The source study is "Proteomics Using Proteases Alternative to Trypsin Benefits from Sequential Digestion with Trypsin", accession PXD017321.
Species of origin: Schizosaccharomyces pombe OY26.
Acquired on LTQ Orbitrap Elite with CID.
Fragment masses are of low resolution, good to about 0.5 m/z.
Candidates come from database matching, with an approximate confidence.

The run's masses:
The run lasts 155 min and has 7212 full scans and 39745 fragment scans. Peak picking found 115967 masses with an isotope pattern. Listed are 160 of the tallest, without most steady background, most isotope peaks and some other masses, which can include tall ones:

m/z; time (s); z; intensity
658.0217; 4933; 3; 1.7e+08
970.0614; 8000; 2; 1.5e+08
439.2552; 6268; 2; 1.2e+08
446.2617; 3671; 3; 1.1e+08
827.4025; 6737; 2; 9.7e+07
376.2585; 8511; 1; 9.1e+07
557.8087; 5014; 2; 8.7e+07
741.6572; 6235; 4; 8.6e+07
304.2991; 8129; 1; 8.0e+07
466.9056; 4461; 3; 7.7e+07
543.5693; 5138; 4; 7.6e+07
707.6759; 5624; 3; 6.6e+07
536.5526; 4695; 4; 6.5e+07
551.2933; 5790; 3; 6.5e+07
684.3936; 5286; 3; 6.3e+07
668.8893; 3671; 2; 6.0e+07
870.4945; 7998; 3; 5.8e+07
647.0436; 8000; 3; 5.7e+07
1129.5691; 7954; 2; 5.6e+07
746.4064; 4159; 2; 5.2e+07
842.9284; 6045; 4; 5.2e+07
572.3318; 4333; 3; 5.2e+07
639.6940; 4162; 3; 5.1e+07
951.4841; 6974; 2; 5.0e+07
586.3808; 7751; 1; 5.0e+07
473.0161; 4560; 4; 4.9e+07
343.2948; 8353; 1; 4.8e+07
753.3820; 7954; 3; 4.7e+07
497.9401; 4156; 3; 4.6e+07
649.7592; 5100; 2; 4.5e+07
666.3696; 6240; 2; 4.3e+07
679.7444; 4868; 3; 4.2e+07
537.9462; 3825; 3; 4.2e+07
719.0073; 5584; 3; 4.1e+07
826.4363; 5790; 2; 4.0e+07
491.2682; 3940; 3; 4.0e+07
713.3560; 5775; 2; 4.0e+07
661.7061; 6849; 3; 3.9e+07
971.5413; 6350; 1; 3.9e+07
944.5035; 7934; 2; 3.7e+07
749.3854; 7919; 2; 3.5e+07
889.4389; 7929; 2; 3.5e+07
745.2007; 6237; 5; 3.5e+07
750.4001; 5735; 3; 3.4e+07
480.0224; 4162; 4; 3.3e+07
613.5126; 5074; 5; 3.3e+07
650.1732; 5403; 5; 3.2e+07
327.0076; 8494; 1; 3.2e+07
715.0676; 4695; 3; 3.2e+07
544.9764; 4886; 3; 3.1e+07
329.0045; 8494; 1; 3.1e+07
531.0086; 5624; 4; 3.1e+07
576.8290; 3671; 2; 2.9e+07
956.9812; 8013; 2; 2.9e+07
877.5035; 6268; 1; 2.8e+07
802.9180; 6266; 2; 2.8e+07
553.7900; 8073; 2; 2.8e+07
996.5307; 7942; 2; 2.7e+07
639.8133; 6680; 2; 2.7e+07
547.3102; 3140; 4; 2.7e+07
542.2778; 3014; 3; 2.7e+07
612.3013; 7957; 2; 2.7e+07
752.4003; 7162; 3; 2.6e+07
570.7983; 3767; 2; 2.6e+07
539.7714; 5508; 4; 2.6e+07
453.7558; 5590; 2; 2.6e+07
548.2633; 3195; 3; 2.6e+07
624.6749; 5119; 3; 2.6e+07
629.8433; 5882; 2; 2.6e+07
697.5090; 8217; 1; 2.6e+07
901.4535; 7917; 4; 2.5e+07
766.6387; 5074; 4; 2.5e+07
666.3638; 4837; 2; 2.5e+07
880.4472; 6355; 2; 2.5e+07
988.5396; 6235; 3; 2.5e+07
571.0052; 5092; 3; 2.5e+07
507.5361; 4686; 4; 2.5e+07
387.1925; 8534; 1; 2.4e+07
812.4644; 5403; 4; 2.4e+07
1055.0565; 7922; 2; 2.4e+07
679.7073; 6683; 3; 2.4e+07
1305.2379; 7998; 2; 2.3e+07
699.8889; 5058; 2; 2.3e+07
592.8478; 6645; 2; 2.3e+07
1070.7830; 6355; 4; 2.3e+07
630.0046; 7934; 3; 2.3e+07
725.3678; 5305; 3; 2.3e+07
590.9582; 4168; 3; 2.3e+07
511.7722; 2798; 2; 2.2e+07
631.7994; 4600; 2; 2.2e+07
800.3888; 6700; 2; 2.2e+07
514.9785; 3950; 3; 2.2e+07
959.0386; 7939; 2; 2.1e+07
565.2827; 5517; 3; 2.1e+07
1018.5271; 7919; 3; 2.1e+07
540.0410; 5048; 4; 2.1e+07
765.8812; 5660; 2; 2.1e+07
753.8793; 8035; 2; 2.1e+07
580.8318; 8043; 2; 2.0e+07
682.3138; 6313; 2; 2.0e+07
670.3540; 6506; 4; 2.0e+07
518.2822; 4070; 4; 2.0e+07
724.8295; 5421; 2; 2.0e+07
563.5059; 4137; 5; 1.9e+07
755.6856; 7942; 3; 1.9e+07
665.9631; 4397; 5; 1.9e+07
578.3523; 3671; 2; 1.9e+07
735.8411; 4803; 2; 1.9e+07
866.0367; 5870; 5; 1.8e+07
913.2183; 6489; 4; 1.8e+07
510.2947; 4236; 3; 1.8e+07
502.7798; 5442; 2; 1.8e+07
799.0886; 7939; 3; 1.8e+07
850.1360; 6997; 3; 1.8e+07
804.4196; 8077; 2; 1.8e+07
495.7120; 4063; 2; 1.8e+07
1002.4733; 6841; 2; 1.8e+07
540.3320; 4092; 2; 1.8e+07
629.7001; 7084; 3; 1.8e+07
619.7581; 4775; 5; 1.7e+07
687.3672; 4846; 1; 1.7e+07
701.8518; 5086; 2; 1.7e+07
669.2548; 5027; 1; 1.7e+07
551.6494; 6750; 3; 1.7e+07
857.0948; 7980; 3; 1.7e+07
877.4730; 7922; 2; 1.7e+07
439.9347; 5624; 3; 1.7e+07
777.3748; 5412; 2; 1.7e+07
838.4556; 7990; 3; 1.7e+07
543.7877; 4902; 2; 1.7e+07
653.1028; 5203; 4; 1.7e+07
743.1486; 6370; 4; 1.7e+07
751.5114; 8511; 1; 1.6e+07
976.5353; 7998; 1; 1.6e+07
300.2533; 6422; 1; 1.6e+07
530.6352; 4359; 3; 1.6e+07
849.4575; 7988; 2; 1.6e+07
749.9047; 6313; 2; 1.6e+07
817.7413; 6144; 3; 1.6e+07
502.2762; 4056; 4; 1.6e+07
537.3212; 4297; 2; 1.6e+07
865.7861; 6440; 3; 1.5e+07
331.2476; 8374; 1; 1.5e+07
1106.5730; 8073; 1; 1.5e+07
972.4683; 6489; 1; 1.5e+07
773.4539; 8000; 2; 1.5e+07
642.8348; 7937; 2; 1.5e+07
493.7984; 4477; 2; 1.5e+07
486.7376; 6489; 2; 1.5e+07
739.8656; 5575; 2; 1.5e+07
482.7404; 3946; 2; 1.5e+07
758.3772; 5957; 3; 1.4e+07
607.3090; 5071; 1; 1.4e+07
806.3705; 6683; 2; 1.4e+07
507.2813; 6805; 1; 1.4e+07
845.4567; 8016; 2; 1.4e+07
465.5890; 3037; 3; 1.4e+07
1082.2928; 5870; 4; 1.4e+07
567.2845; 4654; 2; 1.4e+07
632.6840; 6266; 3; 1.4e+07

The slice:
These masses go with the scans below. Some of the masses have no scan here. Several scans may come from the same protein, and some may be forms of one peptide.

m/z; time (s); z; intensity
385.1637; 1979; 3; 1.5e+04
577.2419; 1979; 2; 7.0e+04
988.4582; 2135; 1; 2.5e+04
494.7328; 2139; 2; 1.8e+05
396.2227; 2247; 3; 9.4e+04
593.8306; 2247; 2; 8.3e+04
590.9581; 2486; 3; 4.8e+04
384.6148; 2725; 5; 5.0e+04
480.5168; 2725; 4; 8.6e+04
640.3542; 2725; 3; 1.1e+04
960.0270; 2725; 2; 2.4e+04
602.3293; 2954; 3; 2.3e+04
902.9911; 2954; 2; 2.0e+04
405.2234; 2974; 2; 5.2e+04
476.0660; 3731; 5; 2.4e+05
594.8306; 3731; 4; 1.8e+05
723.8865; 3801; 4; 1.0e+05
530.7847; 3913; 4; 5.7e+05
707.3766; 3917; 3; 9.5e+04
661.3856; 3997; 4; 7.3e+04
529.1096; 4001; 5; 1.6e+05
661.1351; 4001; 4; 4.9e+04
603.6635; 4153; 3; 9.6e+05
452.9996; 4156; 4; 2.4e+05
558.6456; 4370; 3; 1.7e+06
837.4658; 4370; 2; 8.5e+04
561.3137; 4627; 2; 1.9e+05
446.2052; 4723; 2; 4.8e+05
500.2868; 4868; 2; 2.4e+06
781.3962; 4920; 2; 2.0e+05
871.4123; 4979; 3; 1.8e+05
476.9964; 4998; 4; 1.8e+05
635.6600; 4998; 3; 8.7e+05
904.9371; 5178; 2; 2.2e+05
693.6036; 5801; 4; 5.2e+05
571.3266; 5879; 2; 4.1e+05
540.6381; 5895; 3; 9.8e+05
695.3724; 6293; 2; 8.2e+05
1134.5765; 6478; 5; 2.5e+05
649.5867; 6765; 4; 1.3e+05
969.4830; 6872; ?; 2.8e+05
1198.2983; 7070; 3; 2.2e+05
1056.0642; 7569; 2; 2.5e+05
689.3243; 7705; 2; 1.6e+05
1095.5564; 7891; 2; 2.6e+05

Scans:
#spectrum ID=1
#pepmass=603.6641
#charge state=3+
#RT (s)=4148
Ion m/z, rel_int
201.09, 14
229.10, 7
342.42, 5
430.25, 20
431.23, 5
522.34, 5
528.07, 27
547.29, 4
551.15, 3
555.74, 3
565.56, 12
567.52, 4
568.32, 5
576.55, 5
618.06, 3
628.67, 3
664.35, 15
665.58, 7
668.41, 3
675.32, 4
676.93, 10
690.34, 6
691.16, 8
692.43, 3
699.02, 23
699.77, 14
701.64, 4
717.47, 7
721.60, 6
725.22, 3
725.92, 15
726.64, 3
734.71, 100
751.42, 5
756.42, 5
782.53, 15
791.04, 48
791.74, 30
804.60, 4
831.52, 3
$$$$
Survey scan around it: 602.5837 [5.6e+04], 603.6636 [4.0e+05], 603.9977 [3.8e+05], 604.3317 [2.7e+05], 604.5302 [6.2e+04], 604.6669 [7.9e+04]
ID: DLIAYRVLNSPHPRTG [secure]
Peaks accounted for: 734.71 y13²⁺ | 791.04 y14²⁺ | 528.07 y14³⁺ | 699.02 y12²⁺ | 430.25 y4 | 664.35 y6 | 201.09 a2 | 565.56 y15³⁺ | 229.10 b2 | 751.42 y7 | 431.23 y4 M+1 | 831.52 b7

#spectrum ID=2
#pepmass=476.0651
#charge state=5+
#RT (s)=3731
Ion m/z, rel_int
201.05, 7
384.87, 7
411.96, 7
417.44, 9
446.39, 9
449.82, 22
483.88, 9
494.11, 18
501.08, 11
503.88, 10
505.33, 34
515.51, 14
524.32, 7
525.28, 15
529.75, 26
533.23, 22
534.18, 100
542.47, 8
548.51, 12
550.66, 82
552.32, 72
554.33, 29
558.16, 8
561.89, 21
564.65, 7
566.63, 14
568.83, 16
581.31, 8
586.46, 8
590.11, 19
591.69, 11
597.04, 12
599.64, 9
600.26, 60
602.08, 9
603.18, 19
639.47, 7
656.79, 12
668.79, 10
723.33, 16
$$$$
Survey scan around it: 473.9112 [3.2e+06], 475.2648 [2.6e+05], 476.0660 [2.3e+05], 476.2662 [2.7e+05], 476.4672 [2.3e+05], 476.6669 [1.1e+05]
ID: DEDTKKPNHLVLNRIVSLRE [secure]
Peaks accounted for: 550.66 y9²⁺ | 600.26 y10²⁺ | 554.33 y14³⁺ or b14³⁺ | 533.23 b9²⁺ | 590.11 b10²⁺ | 603.18 y5 | 656.79 y11²⁺ | 597.04 y15³⁺ | 417.44 y3 | 483.88 y12³⁺

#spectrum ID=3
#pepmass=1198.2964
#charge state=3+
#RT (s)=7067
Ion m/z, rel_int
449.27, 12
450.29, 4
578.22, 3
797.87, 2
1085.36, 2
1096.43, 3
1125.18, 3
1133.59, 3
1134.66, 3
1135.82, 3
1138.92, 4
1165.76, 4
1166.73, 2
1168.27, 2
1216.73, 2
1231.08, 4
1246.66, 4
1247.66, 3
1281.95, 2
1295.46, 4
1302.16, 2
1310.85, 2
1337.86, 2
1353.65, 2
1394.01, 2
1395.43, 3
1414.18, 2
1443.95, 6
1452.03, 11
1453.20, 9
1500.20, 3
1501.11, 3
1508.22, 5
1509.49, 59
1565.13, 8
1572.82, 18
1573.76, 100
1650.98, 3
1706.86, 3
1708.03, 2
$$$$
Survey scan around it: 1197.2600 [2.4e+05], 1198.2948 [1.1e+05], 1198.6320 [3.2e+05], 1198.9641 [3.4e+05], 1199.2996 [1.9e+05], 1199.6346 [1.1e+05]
ID: DNPAALKEQELAAQLNPESEVVLKNSIIEPGIY [probable]
Peaks accounted for: 1573.76 y14 | 1572.82 b29²⁺ | 449.27 y4 | 1452.03 b27²⁺ | 1508.22 b28²⁺ | 1246.66 y11 | 450.29 y4 M+1 | 1231.08 b23²⁺ | 1133.59 y10 | 1706.86 b16 | 1395.43 b26²⁺ | 578.22 y5 | 1134.66 y10 M+1 | 1096.43 b10 | 1247.66 y11 M+1 | 1708.03 b16 M+1

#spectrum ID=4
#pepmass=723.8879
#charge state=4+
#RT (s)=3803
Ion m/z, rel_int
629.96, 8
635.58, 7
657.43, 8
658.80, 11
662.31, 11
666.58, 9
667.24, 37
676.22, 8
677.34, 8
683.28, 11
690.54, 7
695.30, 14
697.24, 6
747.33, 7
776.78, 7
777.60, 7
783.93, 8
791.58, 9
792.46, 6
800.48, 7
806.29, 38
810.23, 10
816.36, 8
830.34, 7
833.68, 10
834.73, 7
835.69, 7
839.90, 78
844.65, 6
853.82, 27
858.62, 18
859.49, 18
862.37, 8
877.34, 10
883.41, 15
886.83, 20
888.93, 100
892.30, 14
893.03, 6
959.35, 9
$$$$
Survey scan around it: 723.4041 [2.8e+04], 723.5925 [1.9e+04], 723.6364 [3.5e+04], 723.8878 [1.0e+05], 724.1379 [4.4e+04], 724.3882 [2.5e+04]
ID: DLFTGC(+57.02)TKKMKISRHIIDASGQSVKA with an M+1 precursor [probable]
Peaks accounted for: 888.93 y24³⁺ | 839.90 y23³⁺ | 791.58 y15²⁺ | 959.35 b16²⁺ | 862.37 y9

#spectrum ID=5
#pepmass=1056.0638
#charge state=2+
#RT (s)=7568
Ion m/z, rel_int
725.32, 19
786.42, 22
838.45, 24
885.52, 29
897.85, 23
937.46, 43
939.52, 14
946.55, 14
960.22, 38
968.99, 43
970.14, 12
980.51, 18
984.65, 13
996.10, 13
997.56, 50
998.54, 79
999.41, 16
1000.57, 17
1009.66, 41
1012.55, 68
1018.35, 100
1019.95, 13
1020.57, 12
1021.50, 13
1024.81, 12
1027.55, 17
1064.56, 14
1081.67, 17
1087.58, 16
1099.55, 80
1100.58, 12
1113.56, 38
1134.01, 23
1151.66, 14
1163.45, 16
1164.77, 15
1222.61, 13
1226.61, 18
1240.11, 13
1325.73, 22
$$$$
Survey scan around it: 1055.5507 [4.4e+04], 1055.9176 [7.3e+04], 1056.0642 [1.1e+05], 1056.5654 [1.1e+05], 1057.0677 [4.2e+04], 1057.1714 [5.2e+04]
ID: DKETGVGVVLTPEQIEQLVG [probable]
Peaks accounted for: 1099.55 b11 | 998.54 b10 | 1012.55 y9 | 968.99 b18²⁺ | 1113.56 y10 | 885.52 b9 | 1325.73 y12 or b13 | 786.42 b8 or y7 | 980.51 b10-H2O | 1226.61 y11 | 1081.67 b11-H2O | 999.41 b10 M+1 | 1100.58 b11 M+1

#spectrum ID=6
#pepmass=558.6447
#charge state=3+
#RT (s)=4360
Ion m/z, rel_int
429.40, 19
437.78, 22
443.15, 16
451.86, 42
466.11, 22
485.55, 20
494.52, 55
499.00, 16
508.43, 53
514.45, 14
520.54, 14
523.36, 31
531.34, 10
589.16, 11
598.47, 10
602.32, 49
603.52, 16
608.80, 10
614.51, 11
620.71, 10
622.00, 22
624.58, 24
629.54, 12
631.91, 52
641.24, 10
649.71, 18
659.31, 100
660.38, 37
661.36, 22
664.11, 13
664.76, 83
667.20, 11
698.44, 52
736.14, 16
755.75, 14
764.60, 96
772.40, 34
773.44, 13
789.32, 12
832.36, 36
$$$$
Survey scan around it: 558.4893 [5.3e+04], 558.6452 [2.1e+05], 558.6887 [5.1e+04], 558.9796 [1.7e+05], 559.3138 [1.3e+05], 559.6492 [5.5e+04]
ID: DRKFLELLGPKTEQ [secure]
Peaks accounted for: 659.31 y6 | 764.60 b13²⁺ | 508.43 b8²⁺ | 602.32 y5 | 451.86 b7²⁺ | 772.40 y7 | 649.71 b11²⁺ | 773.44 y7 M+1 | 789.32 b6

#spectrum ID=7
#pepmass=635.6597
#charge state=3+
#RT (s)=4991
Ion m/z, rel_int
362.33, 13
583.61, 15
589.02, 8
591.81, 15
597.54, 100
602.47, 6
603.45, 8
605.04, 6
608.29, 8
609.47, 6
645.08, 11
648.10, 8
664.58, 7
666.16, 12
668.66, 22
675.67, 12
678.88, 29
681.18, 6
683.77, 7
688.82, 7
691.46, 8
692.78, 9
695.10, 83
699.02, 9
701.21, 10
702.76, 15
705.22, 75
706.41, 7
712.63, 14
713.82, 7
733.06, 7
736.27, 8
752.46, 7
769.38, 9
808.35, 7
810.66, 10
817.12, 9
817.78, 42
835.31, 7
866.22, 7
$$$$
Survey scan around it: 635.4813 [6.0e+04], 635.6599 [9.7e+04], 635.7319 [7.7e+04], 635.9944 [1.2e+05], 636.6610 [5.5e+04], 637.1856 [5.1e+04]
ID: DRPIEESLLEFRNMR [probable]
Peaks accounted for: 597.54 y14³⁺ | 705.22 y5-H2O | 817.78 y13²⁺ | 591.81 b10²⁺ | 583.61 y9²⁺ | 712.63 y11²⁺ | 769.38 y12²⁺ | 648.10 y10²⁺ | 866.22 b14²⁺ | 835.31 y6-NH3

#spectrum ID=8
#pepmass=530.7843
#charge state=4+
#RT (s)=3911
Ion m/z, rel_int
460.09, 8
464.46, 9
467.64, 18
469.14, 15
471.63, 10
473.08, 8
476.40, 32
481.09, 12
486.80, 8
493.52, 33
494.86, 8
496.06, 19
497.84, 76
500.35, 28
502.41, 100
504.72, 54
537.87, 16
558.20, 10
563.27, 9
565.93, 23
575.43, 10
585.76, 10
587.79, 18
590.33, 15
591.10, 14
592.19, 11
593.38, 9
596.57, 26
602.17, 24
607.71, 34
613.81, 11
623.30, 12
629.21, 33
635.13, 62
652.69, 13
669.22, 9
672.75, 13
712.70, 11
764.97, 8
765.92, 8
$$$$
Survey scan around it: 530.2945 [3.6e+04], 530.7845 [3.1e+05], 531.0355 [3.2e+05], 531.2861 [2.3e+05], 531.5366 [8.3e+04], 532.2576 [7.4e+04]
ID: DGKYQPKEAILRMKQDLS [secure]
Peaks accounted for: 607.71 y15³⁺ | 565.93 b10²⁺ | 587.79 y10²⁺ | 590.33 y5 | 765.92 b13²⁺ | 764.97 y13²⁺

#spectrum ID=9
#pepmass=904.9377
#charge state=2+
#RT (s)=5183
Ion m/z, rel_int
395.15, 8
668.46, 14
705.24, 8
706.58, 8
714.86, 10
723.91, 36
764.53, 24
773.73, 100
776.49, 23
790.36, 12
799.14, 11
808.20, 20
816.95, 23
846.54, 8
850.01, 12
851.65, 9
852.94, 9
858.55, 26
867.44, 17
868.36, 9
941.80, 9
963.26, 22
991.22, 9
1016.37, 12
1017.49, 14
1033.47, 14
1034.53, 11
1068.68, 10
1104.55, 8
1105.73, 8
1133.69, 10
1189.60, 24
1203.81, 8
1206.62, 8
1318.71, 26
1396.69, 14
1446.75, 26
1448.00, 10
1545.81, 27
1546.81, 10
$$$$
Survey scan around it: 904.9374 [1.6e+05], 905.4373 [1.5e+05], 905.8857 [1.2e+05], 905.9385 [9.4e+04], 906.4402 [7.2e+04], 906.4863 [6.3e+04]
ID: DPSIYESLQREQVSTG [secure]
Peaks accounted for: 773.73 b13²⁺ | 723.91 b12²⁺ | 1545.81 b13 | 1318.71 b11 | 1446.75 b12 | 1189.60 b10 | 776.49 y7 | 816.95 b14²⁺ | 867.44 b15²⁺ | 1396.69 y12 | 1017.49 y9 | 1033.47 b9 | 1034.53 b9 M+1 | 799.14 y14²⁺ | 1546.81 b13 M+1 | 1104.55 y10 | 395.15 b4-H2O | 705.24 b6

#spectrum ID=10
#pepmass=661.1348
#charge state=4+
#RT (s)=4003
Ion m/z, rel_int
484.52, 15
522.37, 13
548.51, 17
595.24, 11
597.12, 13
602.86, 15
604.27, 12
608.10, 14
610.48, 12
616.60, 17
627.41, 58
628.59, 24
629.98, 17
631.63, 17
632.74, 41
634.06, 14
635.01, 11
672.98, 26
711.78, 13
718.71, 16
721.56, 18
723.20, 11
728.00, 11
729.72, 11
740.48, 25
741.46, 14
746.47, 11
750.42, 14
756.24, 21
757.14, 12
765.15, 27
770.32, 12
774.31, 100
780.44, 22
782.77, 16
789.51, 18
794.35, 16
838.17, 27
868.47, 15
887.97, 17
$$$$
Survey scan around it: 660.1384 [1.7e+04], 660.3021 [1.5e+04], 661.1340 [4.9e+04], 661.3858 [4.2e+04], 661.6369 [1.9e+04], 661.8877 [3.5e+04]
ID: DRILEIKVKPGWKAGTKIKFAGEG [secure]
Peaks accounted for: 774.31 y15²⁺ | 627.41 b5 | 740.48 b6 | 628.59 b5 M+1 | 721.56 y7 | 548.51 b9²⁺ | 782.77 b13²⁺ | 718.71 b12²⁺ | 868.47 b7 | 741.46 b6 M+1 | 597.12 b10²⁺

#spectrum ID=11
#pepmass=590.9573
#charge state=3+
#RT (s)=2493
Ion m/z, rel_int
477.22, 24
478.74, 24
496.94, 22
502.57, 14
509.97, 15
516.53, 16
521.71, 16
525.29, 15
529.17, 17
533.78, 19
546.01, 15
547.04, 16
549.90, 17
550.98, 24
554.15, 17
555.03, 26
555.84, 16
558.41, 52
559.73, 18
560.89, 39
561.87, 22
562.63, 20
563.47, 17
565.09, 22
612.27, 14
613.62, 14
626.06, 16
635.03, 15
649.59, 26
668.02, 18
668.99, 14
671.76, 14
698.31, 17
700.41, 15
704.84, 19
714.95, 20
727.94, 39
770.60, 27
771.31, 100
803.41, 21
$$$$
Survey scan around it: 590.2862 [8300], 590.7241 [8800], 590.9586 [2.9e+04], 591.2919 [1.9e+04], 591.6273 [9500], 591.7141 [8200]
ID: unassigned

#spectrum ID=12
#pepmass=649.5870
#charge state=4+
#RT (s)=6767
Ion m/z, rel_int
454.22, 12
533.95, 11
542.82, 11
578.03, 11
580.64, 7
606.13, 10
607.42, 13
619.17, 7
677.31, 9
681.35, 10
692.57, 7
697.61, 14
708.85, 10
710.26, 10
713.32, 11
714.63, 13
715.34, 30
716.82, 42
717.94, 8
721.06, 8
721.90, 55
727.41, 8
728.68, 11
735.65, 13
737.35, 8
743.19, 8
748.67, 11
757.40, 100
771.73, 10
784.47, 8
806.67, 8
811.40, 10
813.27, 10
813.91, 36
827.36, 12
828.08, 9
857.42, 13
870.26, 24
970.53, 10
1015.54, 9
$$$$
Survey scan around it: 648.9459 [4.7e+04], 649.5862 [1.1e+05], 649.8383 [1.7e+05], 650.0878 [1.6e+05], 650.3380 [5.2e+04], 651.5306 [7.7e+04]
ID: DKESNSPVLIAETRLFNNLFKC(+57.02) [probable]
Peaks accounted for: 813.91 y13²⁺ | 870.26 y14²⁺ | 857.42 b8 | 827.36 b15²⁺ | 454.22 y3 | 578.03 b11²⁺ | 681.35 y5 | 970.53 b9 | 677.31 b18³⁺ | 806.67 b21³⁺ | 580.64 y14³⁺

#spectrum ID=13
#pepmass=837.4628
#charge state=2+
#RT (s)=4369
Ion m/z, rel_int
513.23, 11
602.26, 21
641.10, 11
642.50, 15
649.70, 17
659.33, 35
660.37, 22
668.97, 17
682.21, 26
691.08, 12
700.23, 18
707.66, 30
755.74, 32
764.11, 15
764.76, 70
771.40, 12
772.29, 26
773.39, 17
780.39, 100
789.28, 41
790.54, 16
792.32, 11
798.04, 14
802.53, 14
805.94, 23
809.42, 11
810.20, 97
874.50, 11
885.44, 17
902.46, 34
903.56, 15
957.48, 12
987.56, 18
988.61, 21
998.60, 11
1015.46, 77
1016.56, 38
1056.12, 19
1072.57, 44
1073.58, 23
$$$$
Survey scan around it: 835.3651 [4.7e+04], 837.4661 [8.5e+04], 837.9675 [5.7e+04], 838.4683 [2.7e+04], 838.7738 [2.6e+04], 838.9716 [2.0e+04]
The same neutral mass as scan 6, in a different charge state and at about the same time. Shared peaks include that scan's b6, y5 and y6.
ID: DRKFLELLGPKTEQ [secure]
Peaks accounted for: 780.39 y13²⁺ | 1015.46 b8 | 1072.57 b9 | 789.28 b6 | 1016.56 b8 M+1 | 659.33 y6 | 902.46 b7 | 772.29 y7 or b6-NH3 | 1073.58 b9 M+1 | 660.37 b5 | 602.26 y5 | 987.56 a8 | 885.44 y8 | 903.56 b7 M+1 | 771.40 b6-H2O | 874.50 a7 | 998.60 b8-NH3

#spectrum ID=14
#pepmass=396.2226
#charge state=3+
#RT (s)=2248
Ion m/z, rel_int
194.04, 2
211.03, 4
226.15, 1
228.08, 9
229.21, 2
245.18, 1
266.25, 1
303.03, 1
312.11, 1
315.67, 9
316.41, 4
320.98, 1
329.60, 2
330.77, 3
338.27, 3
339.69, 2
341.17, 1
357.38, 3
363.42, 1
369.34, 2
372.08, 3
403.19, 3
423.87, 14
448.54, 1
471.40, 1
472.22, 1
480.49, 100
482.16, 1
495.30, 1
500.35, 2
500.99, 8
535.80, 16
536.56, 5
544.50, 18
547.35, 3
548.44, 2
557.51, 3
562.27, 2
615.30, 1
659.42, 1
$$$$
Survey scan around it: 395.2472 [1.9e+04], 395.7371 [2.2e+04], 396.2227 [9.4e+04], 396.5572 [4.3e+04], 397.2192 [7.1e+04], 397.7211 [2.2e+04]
ID: VQISEVKGNGR [secure]
Peaks accounted for: 480.49 y9²⁺ | 544.50 y10²⁺ | 423.87 y8²⁺ | 315.67 y6²⁺ | 228.08 b2 | 403.19 y4

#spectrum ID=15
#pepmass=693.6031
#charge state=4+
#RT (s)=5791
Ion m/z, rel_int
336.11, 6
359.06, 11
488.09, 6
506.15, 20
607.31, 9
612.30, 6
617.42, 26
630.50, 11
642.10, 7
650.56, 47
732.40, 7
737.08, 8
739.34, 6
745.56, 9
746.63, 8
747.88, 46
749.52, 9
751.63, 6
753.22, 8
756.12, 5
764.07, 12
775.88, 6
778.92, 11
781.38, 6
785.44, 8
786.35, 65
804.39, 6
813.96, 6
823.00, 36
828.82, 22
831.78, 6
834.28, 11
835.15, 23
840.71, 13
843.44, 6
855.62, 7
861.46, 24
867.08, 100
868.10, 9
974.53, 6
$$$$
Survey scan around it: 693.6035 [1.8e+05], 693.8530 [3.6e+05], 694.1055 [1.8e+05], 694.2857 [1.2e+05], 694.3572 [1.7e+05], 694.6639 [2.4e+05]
ID: (+42.01)-MDQDYEELRAKFTKIGLNETTVK [probable]
Peaks accounted for: 867.08 y22³⁺ | 747.88 y19³⁺ | 861.46 y8 | 828.82 y21³⁺ | 607.31 y16³⁺ | 804.39 y7 | 843.44 y8-H2O

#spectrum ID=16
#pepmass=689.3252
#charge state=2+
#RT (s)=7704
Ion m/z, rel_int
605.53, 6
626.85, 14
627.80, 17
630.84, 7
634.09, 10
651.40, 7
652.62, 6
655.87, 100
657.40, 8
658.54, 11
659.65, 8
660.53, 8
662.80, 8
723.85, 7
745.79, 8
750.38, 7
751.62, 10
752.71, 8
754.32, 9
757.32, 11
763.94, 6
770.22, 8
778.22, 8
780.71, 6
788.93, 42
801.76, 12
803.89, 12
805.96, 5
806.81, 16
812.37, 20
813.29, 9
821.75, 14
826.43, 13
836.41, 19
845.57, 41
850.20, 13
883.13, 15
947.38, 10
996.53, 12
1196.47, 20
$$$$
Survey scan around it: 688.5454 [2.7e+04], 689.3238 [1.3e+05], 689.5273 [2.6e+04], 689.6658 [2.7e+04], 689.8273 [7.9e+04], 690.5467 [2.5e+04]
ID: DEGEPIEIIAEY [probable]
Peaks accounted for: 1196.47 b11 | 883.13 b8 | 850.20 y7 | 996.53 b9 | 947.38 y8 | 770.22 b7

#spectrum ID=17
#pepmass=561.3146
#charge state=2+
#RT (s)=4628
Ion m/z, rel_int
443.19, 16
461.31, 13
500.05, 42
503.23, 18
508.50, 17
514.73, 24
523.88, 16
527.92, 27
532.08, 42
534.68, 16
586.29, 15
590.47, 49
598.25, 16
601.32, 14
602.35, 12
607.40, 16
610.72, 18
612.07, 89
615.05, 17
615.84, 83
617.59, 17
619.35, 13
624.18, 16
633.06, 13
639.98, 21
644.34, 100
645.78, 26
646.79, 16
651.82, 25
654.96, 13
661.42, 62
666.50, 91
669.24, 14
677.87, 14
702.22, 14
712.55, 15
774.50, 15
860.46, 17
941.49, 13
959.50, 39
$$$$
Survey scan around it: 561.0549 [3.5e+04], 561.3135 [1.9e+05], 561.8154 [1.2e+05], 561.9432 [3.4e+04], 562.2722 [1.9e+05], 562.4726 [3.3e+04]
ID: EAFIASKIVSG [secure]
Peaks accounted for: 661.42 y7 | 590.47 y6 | 532.08 b5 | 959.50 b9 | 503.23 y5 | 860.46 b8 | 443.19 b4-H2O | 774.50 y8 | 601.32 b6-H2O | 941.49 b9-H2O | 619.35 b6 | 461.31 b4 or y9²⁺

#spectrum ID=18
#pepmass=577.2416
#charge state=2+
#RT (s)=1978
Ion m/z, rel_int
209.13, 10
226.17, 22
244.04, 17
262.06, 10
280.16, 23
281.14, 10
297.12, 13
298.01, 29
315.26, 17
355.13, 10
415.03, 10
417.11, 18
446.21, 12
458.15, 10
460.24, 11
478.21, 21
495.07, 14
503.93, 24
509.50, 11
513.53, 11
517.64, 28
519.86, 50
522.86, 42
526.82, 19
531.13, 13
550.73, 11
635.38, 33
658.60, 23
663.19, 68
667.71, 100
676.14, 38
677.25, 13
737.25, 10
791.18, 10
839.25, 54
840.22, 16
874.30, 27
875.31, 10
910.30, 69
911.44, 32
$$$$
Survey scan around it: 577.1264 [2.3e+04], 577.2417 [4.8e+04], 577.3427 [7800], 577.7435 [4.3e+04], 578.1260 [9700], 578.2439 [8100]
ID: DKAYVC(+57.02)HC(+57.02)T [secure]
Peaks accounted for: 910.30 y7 | 839.25 y6 | 519.86 y8²⁺ | 676.14 y5 | 911.44 y7 M+1 | 298.01 b3-NH3 | 517.64 b8²⁺ | 874.30 b7 | 226.17 b2-H2O | 478.21 b4 | 417.11 y3 | 315.26 b3 | 244.04 b2 | 840.22 y6 M+1 | 677.25 y5 M+1 | 297.12 b3-H2O | 460.24 b4-H2O | 737.25 b6 | 875.31 b7 M+1 | 262.06 y2-H2O

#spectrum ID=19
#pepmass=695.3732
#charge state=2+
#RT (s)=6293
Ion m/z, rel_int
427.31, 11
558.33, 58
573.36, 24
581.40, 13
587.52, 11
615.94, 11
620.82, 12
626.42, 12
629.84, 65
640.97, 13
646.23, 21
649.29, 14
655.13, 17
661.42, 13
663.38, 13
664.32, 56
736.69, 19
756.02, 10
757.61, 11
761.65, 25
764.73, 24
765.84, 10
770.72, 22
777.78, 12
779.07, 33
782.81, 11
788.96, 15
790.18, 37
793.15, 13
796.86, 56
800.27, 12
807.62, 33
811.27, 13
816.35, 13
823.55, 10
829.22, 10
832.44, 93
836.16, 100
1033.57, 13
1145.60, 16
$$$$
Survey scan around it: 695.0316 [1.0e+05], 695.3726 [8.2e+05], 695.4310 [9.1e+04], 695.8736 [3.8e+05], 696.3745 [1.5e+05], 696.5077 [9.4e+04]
ID: DIQAPHGIPTDLL [probable]
Peaks accounted for: 832.44 b8 | 629.84 b12²⁺ | 558.33 y5 | 1145.60 b11 | 581.40 y11²⁺ | 1033.57 y10

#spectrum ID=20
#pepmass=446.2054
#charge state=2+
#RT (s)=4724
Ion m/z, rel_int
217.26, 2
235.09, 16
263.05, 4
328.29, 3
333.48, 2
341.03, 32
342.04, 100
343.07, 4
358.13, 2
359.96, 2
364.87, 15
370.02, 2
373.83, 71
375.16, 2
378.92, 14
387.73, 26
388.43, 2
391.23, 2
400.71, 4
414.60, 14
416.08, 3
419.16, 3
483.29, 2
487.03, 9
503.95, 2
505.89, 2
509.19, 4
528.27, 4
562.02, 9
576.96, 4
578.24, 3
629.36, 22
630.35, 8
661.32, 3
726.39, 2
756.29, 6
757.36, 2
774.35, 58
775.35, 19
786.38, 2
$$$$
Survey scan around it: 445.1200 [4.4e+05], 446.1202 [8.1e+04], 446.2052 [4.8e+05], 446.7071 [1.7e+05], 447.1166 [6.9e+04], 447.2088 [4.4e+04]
ID: DFTHC(+57.02)LV [secure]
Peaks accounted for: 774.35 b6 | 387.73 b6²⁺ | 629.36 y5 | 775.35 b6 M+1 | 235.09 a2 | 630.35 y5 M+1 | 756.29 b6-H2O | 263.05 b2 | 528.27 y4 | 661.32 b5 | 483.29 b4-H2O | 391.23 y3

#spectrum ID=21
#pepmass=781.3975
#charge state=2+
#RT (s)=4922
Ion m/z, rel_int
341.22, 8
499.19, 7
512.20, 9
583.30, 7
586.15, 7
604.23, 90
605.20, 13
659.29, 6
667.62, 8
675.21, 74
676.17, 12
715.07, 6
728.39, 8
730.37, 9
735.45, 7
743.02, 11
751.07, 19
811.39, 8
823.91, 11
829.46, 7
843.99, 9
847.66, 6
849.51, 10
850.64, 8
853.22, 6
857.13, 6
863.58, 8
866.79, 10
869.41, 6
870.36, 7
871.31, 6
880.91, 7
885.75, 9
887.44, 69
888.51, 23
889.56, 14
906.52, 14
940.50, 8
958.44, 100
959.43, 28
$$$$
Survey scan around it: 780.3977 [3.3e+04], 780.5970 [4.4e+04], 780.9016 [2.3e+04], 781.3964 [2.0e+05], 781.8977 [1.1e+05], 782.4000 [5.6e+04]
ID: DIFAKQALAPDQSAS [probable]
Peaks accounted for: 958.44 b9 | 604.23 y6 | 675.21 y7 | 887.44 b8 | 959.43 b9 M+1 | 888.51 b8 M+1 | 605.20 y6 M+1 | 676.17 y7 M+1 | 667.62 y13²⁺ | 940.50 b9-H2O | 586.15 y6-H2O | 870.36 b8-NH3 | 869.41 b8-H2O

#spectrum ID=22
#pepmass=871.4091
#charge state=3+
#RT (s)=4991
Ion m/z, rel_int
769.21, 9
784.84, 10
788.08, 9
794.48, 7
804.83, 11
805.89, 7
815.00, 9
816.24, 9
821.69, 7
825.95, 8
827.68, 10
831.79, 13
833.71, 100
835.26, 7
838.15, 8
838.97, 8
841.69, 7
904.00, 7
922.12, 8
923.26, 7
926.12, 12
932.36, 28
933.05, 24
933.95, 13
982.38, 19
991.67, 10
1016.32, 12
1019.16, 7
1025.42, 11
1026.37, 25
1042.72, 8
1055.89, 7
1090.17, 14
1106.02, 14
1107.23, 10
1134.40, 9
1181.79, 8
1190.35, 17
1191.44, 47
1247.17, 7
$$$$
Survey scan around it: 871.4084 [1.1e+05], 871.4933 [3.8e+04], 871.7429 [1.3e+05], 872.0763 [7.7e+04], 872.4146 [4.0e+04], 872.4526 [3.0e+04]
ID: DGTC(+57.02)ESVGGGFIGQEKAREAC(+57.02)GIIT [probable]
Peaks accounted for: 932.36 y18²⁺ | 982.38 y19²⁺ | 1090.17 y21²⁺ | 1025.42 b20²⁺ or y20²⁺ | 1134.40 b22²⁺ | 904.00 y17²⁺ | 1247.17 b24²⁺

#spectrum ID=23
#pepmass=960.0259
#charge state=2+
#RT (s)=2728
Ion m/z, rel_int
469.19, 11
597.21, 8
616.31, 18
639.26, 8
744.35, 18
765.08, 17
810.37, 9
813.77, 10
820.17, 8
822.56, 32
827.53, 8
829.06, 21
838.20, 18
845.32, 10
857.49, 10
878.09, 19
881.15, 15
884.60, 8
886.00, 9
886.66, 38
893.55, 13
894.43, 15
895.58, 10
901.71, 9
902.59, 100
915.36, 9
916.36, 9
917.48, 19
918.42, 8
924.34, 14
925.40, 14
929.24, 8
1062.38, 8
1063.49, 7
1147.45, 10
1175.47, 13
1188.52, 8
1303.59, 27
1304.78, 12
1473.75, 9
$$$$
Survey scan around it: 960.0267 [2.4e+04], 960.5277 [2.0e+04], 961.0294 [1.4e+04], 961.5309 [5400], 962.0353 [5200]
ID: DNRITTHSHIKGLGLKE [secure]
Peaks accounted for: 902.59 y16²⁺ | 886.66 b16²⁺ | 822.56 b15²⁺ | 1303.59 b11 | 838.20 b7 | 616.31 y6 | 744.35 y7 | 925.40 b8 | 893.55 y16-H2O²⁺ | 1175.47 b10 | 1304.78 b11 M+1 | 845.32 y15²⁺ | 857.49 y8 | 810.37 a7 | 1473.75 b13 | 1062.38 b9

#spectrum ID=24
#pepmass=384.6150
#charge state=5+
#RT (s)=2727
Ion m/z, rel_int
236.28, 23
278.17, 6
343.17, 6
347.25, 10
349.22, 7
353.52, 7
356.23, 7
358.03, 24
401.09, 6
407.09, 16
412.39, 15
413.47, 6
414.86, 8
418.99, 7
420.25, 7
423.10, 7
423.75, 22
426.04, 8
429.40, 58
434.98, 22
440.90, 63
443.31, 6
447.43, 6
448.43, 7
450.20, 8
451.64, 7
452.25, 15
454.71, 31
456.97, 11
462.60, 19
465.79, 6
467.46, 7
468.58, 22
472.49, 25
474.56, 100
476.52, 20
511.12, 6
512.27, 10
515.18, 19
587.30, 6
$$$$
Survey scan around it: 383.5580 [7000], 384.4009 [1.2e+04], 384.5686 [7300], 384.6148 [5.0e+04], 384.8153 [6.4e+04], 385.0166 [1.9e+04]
ID: DNRITTHSHIKGLGLKE [probable]
Peaks accounted for: 474.56 y13³⁺ | 440.90 y12³⁺ | 429.40 y8²⁺ | 407.09 y11³⁺ | 512.27 y14³⁺

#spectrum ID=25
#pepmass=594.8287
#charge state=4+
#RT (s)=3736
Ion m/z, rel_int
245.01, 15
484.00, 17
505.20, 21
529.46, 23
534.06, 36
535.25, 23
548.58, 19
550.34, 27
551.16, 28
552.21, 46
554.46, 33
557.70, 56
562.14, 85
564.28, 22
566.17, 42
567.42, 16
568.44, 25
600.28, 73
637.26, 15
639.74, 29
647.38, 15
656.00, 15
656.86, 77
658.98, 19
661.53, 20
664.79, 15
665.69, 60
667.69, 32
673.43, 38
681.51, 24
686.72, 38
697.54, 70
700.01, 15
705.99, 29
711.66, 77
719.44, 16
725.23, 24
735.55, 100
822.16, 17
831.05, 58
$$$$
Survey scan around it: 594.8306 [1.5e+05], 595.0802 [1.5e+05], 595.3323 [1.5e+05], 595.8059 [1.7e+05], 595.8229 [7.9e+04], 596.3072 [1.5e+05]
Same neutral mass as scan 2, in a different charge state and at about the same time. Shared peaks include scan 2's y9²⁺, y10²⁺, y11²⁺ and y12³⁺.
ID: DEDTKKPNHLVLNRIVSLRE [probable]
Peaks accounted for: 711.66 y18³⁺ | 656.86 y11²⁺ | 600.28 y10²⁺ | 673.43 y17³⁺ | 554.46 b14³⁺ or y14³⁺ | 639.74 b11²⁺ or y16³⁺ | 550.34 y9²⁺ | 725.23 y12²⁺ | 484.00 y12³⁺ | 245.01 b2

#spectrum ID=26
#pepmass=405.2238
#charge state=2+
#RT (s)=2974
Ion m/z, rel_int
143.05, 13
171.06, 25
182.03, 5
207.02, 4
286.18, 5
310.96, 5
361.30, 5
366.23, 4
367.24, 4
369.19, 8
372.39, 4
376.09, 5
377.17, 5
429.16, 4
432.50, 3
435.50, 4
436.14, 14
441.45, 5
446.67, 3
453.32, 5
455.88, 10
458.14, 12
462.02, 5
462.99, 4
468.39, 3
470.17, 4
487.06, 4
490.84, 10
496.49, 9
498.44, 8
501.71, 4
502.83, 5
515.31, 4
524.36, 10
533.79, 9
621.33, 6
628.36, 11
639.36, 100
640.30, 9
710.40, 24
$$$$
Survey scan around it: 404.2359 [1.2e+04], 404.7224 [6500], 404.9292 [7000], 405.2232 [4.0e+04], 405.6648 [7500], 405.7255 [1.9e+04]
ID: VADTKLY [secure]
Peaks accounted for: 639.36 y5 | 171.06 b2 | 710.40 y6 | 143.05 a2 | 628.36 b6 | 524.36 y4 | 640.30 y5 M+1 | 369.19 b4-H2O | 621.33 y5-H2O | 286.18 b3 | 182.03 y1 | 515.31 b5

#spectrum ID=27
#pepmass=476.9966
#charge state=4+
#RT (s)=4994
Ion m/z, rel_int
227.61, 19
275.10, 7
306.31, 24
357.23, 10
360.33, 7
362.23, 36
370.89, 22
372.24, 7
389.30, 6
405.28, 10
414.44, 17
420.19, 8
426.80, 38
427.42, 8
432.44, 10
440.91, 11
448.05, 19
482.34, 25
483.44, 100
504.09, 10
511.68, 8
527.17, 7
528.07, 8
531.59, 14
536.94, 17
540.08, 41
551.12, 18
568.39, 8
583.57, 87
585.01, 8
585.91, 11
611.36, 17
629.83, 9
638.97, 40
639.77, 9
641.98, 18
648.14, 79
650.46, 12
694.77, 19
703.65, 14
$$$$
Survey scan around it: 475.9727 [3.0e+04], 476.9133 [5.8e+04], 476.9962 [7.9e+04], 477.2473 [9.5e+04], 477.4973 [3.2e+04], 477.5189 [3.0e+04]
ID: DRPIEESLLEFRNMR [secure]
Peaks accounted for: 483.44 y7²⁺ | 583.57 y9²⁺ | 648.14 y10²⁺ | 540.08 y8²⁺ | 426.80 y6²⁺ | 362.23 y5²⁺ | 482.34 b4 | 306.31 y2 | 370.89 b6²⁺ | 611.36 b5 | 414.44 b7²⁺ | 405.28 b7-H2O²⁺ | 432.44 y10³⁺ | 420.19 y3 | 527.17 b9²⁺ | 360.33 y8³⁺ | 389.30 y9³⁺

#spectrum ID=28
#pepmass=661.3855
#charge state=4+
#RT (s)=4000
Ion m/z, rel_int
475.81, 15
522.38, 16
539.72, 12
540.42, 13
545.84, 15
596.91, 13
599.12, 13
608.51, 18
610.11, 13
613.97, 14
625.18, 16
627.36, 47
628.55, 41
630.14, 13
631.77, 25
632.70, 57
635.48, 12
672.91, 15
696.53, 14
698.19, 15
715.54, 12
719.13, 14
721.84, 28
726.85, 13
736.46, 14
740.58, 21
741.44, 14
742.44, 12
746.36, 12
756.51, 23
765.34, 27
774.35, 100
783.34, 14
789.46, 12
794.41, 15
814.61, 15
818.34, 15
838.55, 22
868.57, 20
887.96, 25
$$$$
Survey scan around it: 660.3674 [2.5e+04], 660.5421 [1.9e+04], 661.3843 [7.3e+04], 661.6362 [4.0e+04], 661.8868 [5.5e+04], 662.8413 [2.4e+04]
ID: DRILEIKVKPGWKAGTKIKFAGEG with an M+1 precursor [secure]
Peaks accounted for: 774.35 y15²⁺ | 627.36 b5 | 740.58 b6 | 868.57 b7 | 608.51 y6 | 818.34 b14²⁺

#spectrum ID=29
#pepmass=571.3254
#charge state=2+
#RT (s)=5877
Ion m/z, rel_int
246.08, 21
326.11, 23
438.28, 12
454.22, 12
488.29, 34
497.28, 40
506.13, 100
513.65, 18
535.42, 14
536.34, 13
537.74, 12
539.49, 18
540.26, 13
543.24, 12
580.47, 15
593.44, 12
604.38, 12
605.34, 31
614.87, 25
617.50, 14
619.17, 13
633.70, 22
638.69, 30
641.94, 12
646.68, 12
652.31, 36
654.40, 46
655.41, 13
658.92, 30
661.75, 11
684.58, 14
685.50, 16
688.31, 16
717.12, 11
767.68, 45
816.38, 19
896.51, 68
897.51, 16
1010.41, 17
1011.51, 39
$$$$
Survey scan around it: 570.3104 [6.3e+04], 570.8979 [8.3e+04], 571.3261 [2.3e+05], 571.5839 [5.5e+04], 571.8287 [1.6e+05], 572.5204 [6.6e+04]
ID: DPIKVTLENL [secure]
Peaks accounted for: 896.51 b8 | 654.40 b6 | 488.29 y4 | 326.11 b3 | 246.08 y2 | 816.38 y7 | 1010.41 b9 | 688.31 y6 | 897.51 b8 M+1 | 535.42 b5-H2O | 655.41 b6 M+1 | 454.22 b4

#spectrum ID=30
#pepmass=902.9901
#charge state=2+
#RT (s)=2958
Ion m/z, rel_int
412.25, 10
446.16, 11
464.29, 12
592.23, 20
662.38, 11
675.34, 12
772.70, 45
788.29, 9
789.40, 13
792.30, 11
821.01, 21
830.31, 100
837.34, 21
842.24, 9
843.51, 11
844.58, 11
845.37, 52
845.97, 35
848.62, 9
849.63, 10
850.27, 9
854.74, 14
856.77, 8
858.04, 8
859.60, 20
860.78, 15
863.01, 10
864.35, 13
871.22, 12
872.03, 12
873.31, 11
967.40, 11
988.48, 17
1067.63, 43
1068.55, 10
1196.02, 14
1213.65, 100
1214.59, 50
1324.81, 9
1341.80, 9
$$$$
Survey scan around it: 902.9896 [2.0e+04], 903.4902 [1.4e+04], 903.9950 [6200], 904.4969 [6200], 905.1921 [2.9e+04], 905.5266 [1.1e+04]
ID: DGKYQPKEAILRMKQ [secure]
Peaks accounted for: 1213.65 y10 | 830.31 b14²⁺ | 845.37 y14²⁺ | 1214.59 y10 M+1 | 592.23 b5 | 859.60 y7 | 988.48 y8 | 789.40 a7 | 675.34 y5 | 464.29 b4 | 446.16 b4-H2O | 662.38 y11-H2O²⁺ | 1341.80 y11

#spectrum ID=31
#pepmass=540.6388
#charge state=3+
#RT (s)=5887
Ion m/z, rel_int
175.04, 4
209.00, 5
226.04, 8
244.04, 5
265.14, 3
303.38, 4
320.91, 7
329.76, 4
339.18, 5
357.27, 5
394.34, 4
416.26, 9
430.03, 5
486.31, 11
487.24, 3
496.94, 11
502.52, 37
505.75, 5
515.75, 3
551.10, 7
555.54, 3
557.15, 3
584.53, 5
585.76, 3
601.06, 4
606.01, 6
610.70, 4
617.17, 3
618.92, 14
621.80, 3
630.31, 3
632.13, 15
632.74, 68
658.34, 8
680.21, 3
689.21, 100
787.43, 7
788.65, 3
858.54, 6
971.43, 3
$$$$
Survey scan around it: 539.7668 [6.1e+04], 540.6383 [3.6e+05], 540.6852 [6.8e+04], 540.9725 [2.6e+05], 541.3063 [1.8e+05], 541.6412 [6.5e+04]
ID: DKLYELAEELIKR [secure]
Peaks accounted for: 689.21 y11²⁺ | 632.74 y10²⁺ | 502.52 y12³⁺ | 486.31 y8²⁺ | 416.26 y3 | 226.04 b2-H2O | 658.34 y5 | 787.43 y6 | 858.54 y7 | 357.27 b3 | 339.18 b3-H2O | 244.04 b2 | 394.34 y6²⁺ | 175.04 y1 | 303.38 y2 | 329.76 y5²⁺ | 265.14 y4²⁺ | 971.43 y8

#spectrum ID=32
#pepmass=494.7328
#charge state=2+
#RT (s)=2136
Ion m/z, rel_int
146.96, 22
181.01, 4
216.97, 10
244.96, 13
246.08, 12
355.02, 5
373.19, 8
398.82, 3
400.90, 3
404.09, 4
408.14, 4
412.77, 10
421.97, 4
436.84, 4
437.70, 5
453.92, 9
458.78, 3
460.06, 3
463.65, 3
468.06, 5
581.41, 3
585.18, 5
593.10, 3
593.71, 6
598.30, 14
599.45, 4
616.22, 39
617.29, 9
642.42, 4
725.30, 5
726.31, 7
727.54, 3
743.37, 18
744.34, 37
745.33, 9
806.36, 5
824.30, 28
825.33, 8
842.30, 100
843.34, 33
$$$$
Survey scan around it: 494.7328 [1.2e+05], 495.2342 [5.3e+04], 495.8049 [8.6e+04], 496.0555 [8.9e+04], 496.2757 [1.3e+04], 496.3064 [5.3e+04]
ID: DEKPDGTVQ [secure]
Peaks accounted for: 842.30 b8 | 616.22 y6 | 744.34 y7 | 843.34 b8 M+1 | 824.30 b8-H2O | 146.96 y1 | 743.37 b7 | 598.30 y6-H2O | 244.96 b2 | 246.08 y2 | 216.97 a2 | 412.77 b8-H2O²⁺ | 617.29 y6 M+1 | 745.33 y7 M+1 | 373.19 b3 | 725.30 b7-H2O | 355.02 b3-H2O | 585.18 b5 | 404.09 y4 | 599.45 y6-H2O M+1

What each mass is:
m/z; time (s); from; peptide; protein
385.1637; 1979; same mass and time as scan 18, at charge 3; DKAYVC(+57.02)HC(+57.02)T; qrs1
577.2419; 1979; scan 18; DKAYVC(+57.02)HC(+57.02)T; qrs1
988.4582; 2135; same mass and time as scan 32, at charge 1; DEKPDGTVQ; psi1
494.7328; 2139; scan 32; DEKPDGTVQ; psi1
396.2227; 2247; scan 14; VQISEVKGNGR; rvb1
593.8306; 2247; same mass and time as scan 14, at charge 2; VQISEVKGNGR; rvb1
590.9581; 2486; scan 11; unlabelled; -
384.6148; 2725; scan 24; DNRITTHSHIKGLGLKE; rvb1
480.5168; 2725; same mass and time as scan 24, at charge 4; DNRITTHSHIKGLGLKE; rvb1
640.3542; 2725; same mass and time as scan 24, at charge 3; DNRITTHSHIKGLGLKE; rvb1
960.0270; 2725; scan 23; DNRITTHSHIKGLGLKE; rvb1
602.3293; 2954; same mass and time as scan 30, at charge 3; DGKYQPKEAILRMKQ; qrs1
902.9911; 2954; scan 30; DGKYQPKEAILRMKQ; qrs1
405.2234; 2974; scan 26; VADTKLY; psi1
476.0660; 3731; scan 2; DEDTKKPNHLVLNRIVSLRE; qrs1
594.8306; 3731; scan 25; DEDTKKPNHLVLNRIVSLRE; qrs1
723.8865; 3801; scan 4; DLFTGC(+57.02)TKKMKISRHIIDASGQSVKA with an M+1 precursor; psi1
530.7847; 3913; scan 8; DGKYQPKEAILRMKQDLS; qrs1
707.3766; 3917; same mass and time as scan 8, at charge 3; DGKYQPKEAILRMKQDLS; qrs1
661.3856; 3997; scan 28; DRILEIKVKPGWKAGTKIKFAGEG with an M+1 precursor; psi1
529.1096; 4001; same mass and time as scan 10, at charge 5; DRILEIKVKPGWKAGTKIKFAGEG; psi1
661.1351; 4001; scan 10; DRILEIKVKPGWKAGTKIKFAGEG; psi1
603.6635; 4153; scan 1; DLIAYRVLNSPHPRTG; qrs1
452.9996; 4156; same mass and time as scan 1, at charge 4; DLIAYRVLNSPHPRTG; qrs1
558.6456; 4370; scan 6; DRKFLELLGPKTEQ; qrs1
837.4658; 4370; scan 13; DRKFLELLGPKTEQ; qrs1
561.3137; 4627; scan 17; EAFIASKIVSG; qrs1
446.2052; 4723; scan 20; DFTHC(+57.02)LV; qrs1
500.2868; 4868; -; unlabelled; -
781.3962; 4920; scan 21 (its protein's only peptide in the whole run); DIFAKQALAPDQSAS; SPCC663.06c (rests on one peptide)
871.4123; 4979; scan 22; DGTC(+57.02)ESVGGGFIGQEKAREAC(+57.02)GIIT; rvb1
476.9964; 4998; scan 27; DRPIEESLLEFRNMR; qrs1
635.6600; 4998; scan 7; DRPIEESLLEFRNMR; qrs1
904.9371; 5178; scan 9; DPSIYESLQREQVSTG; rvb1
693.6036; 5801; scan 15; (+42.01)-MDQDYEELRAKFTKIGLNETTVK; qrs1
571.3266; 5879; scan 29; DPIKVTLENL; qrs1
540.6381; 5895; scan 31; DKLYELAEELIKR; qrs1
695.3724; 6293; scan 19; DIQAPHGIPTDLL; rvb1
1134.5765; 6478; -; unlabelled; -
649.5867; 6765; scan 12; DKESNSPVLIAETRLFNNLFKC(+57.02); qrs1
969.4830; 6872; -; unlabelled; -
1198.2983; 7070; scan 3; DNPAALKEQELAAQLNPESEVVLKNSIIEPGIY; qrs1
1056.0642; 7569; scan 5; DKETGVGVVLTPEQIEQLVG; qrs1
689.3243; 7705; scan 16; DEGEPIEIIAEY; qrs1
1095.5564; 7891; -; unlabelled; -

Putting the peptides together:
- Scans 1, 2, 3, 5, 6, 7, 8, 12, 13, 15, 16, 17, 18, 20, 25, 27, 29, 30 and 31: 16 peptides of Probable glutamine--tRNA ligase (qrs1, Q9Y7Y8). These scans cover residues 1-23, 76-86, 113-132, 176-189, 339-360, 383-415, 423-438, 448-454, 582-591, 663-674, 692-746 and 785-804 of its 811 residues.
- Scans 4, 10, 26, 28 and 32: 4 peptides of Protein psi1 (psi1, Q09912). These scans cover residues 2-8 and 217-275 of its 379 residues.
- Scans 9, 14, 19, 22, 23 and 24: 5 peptides of RuvB-like helicase 1 (rvb1, Q9C0X6). These scans cover residues 2-54, 174-189 and 344-356 of its 456 residues.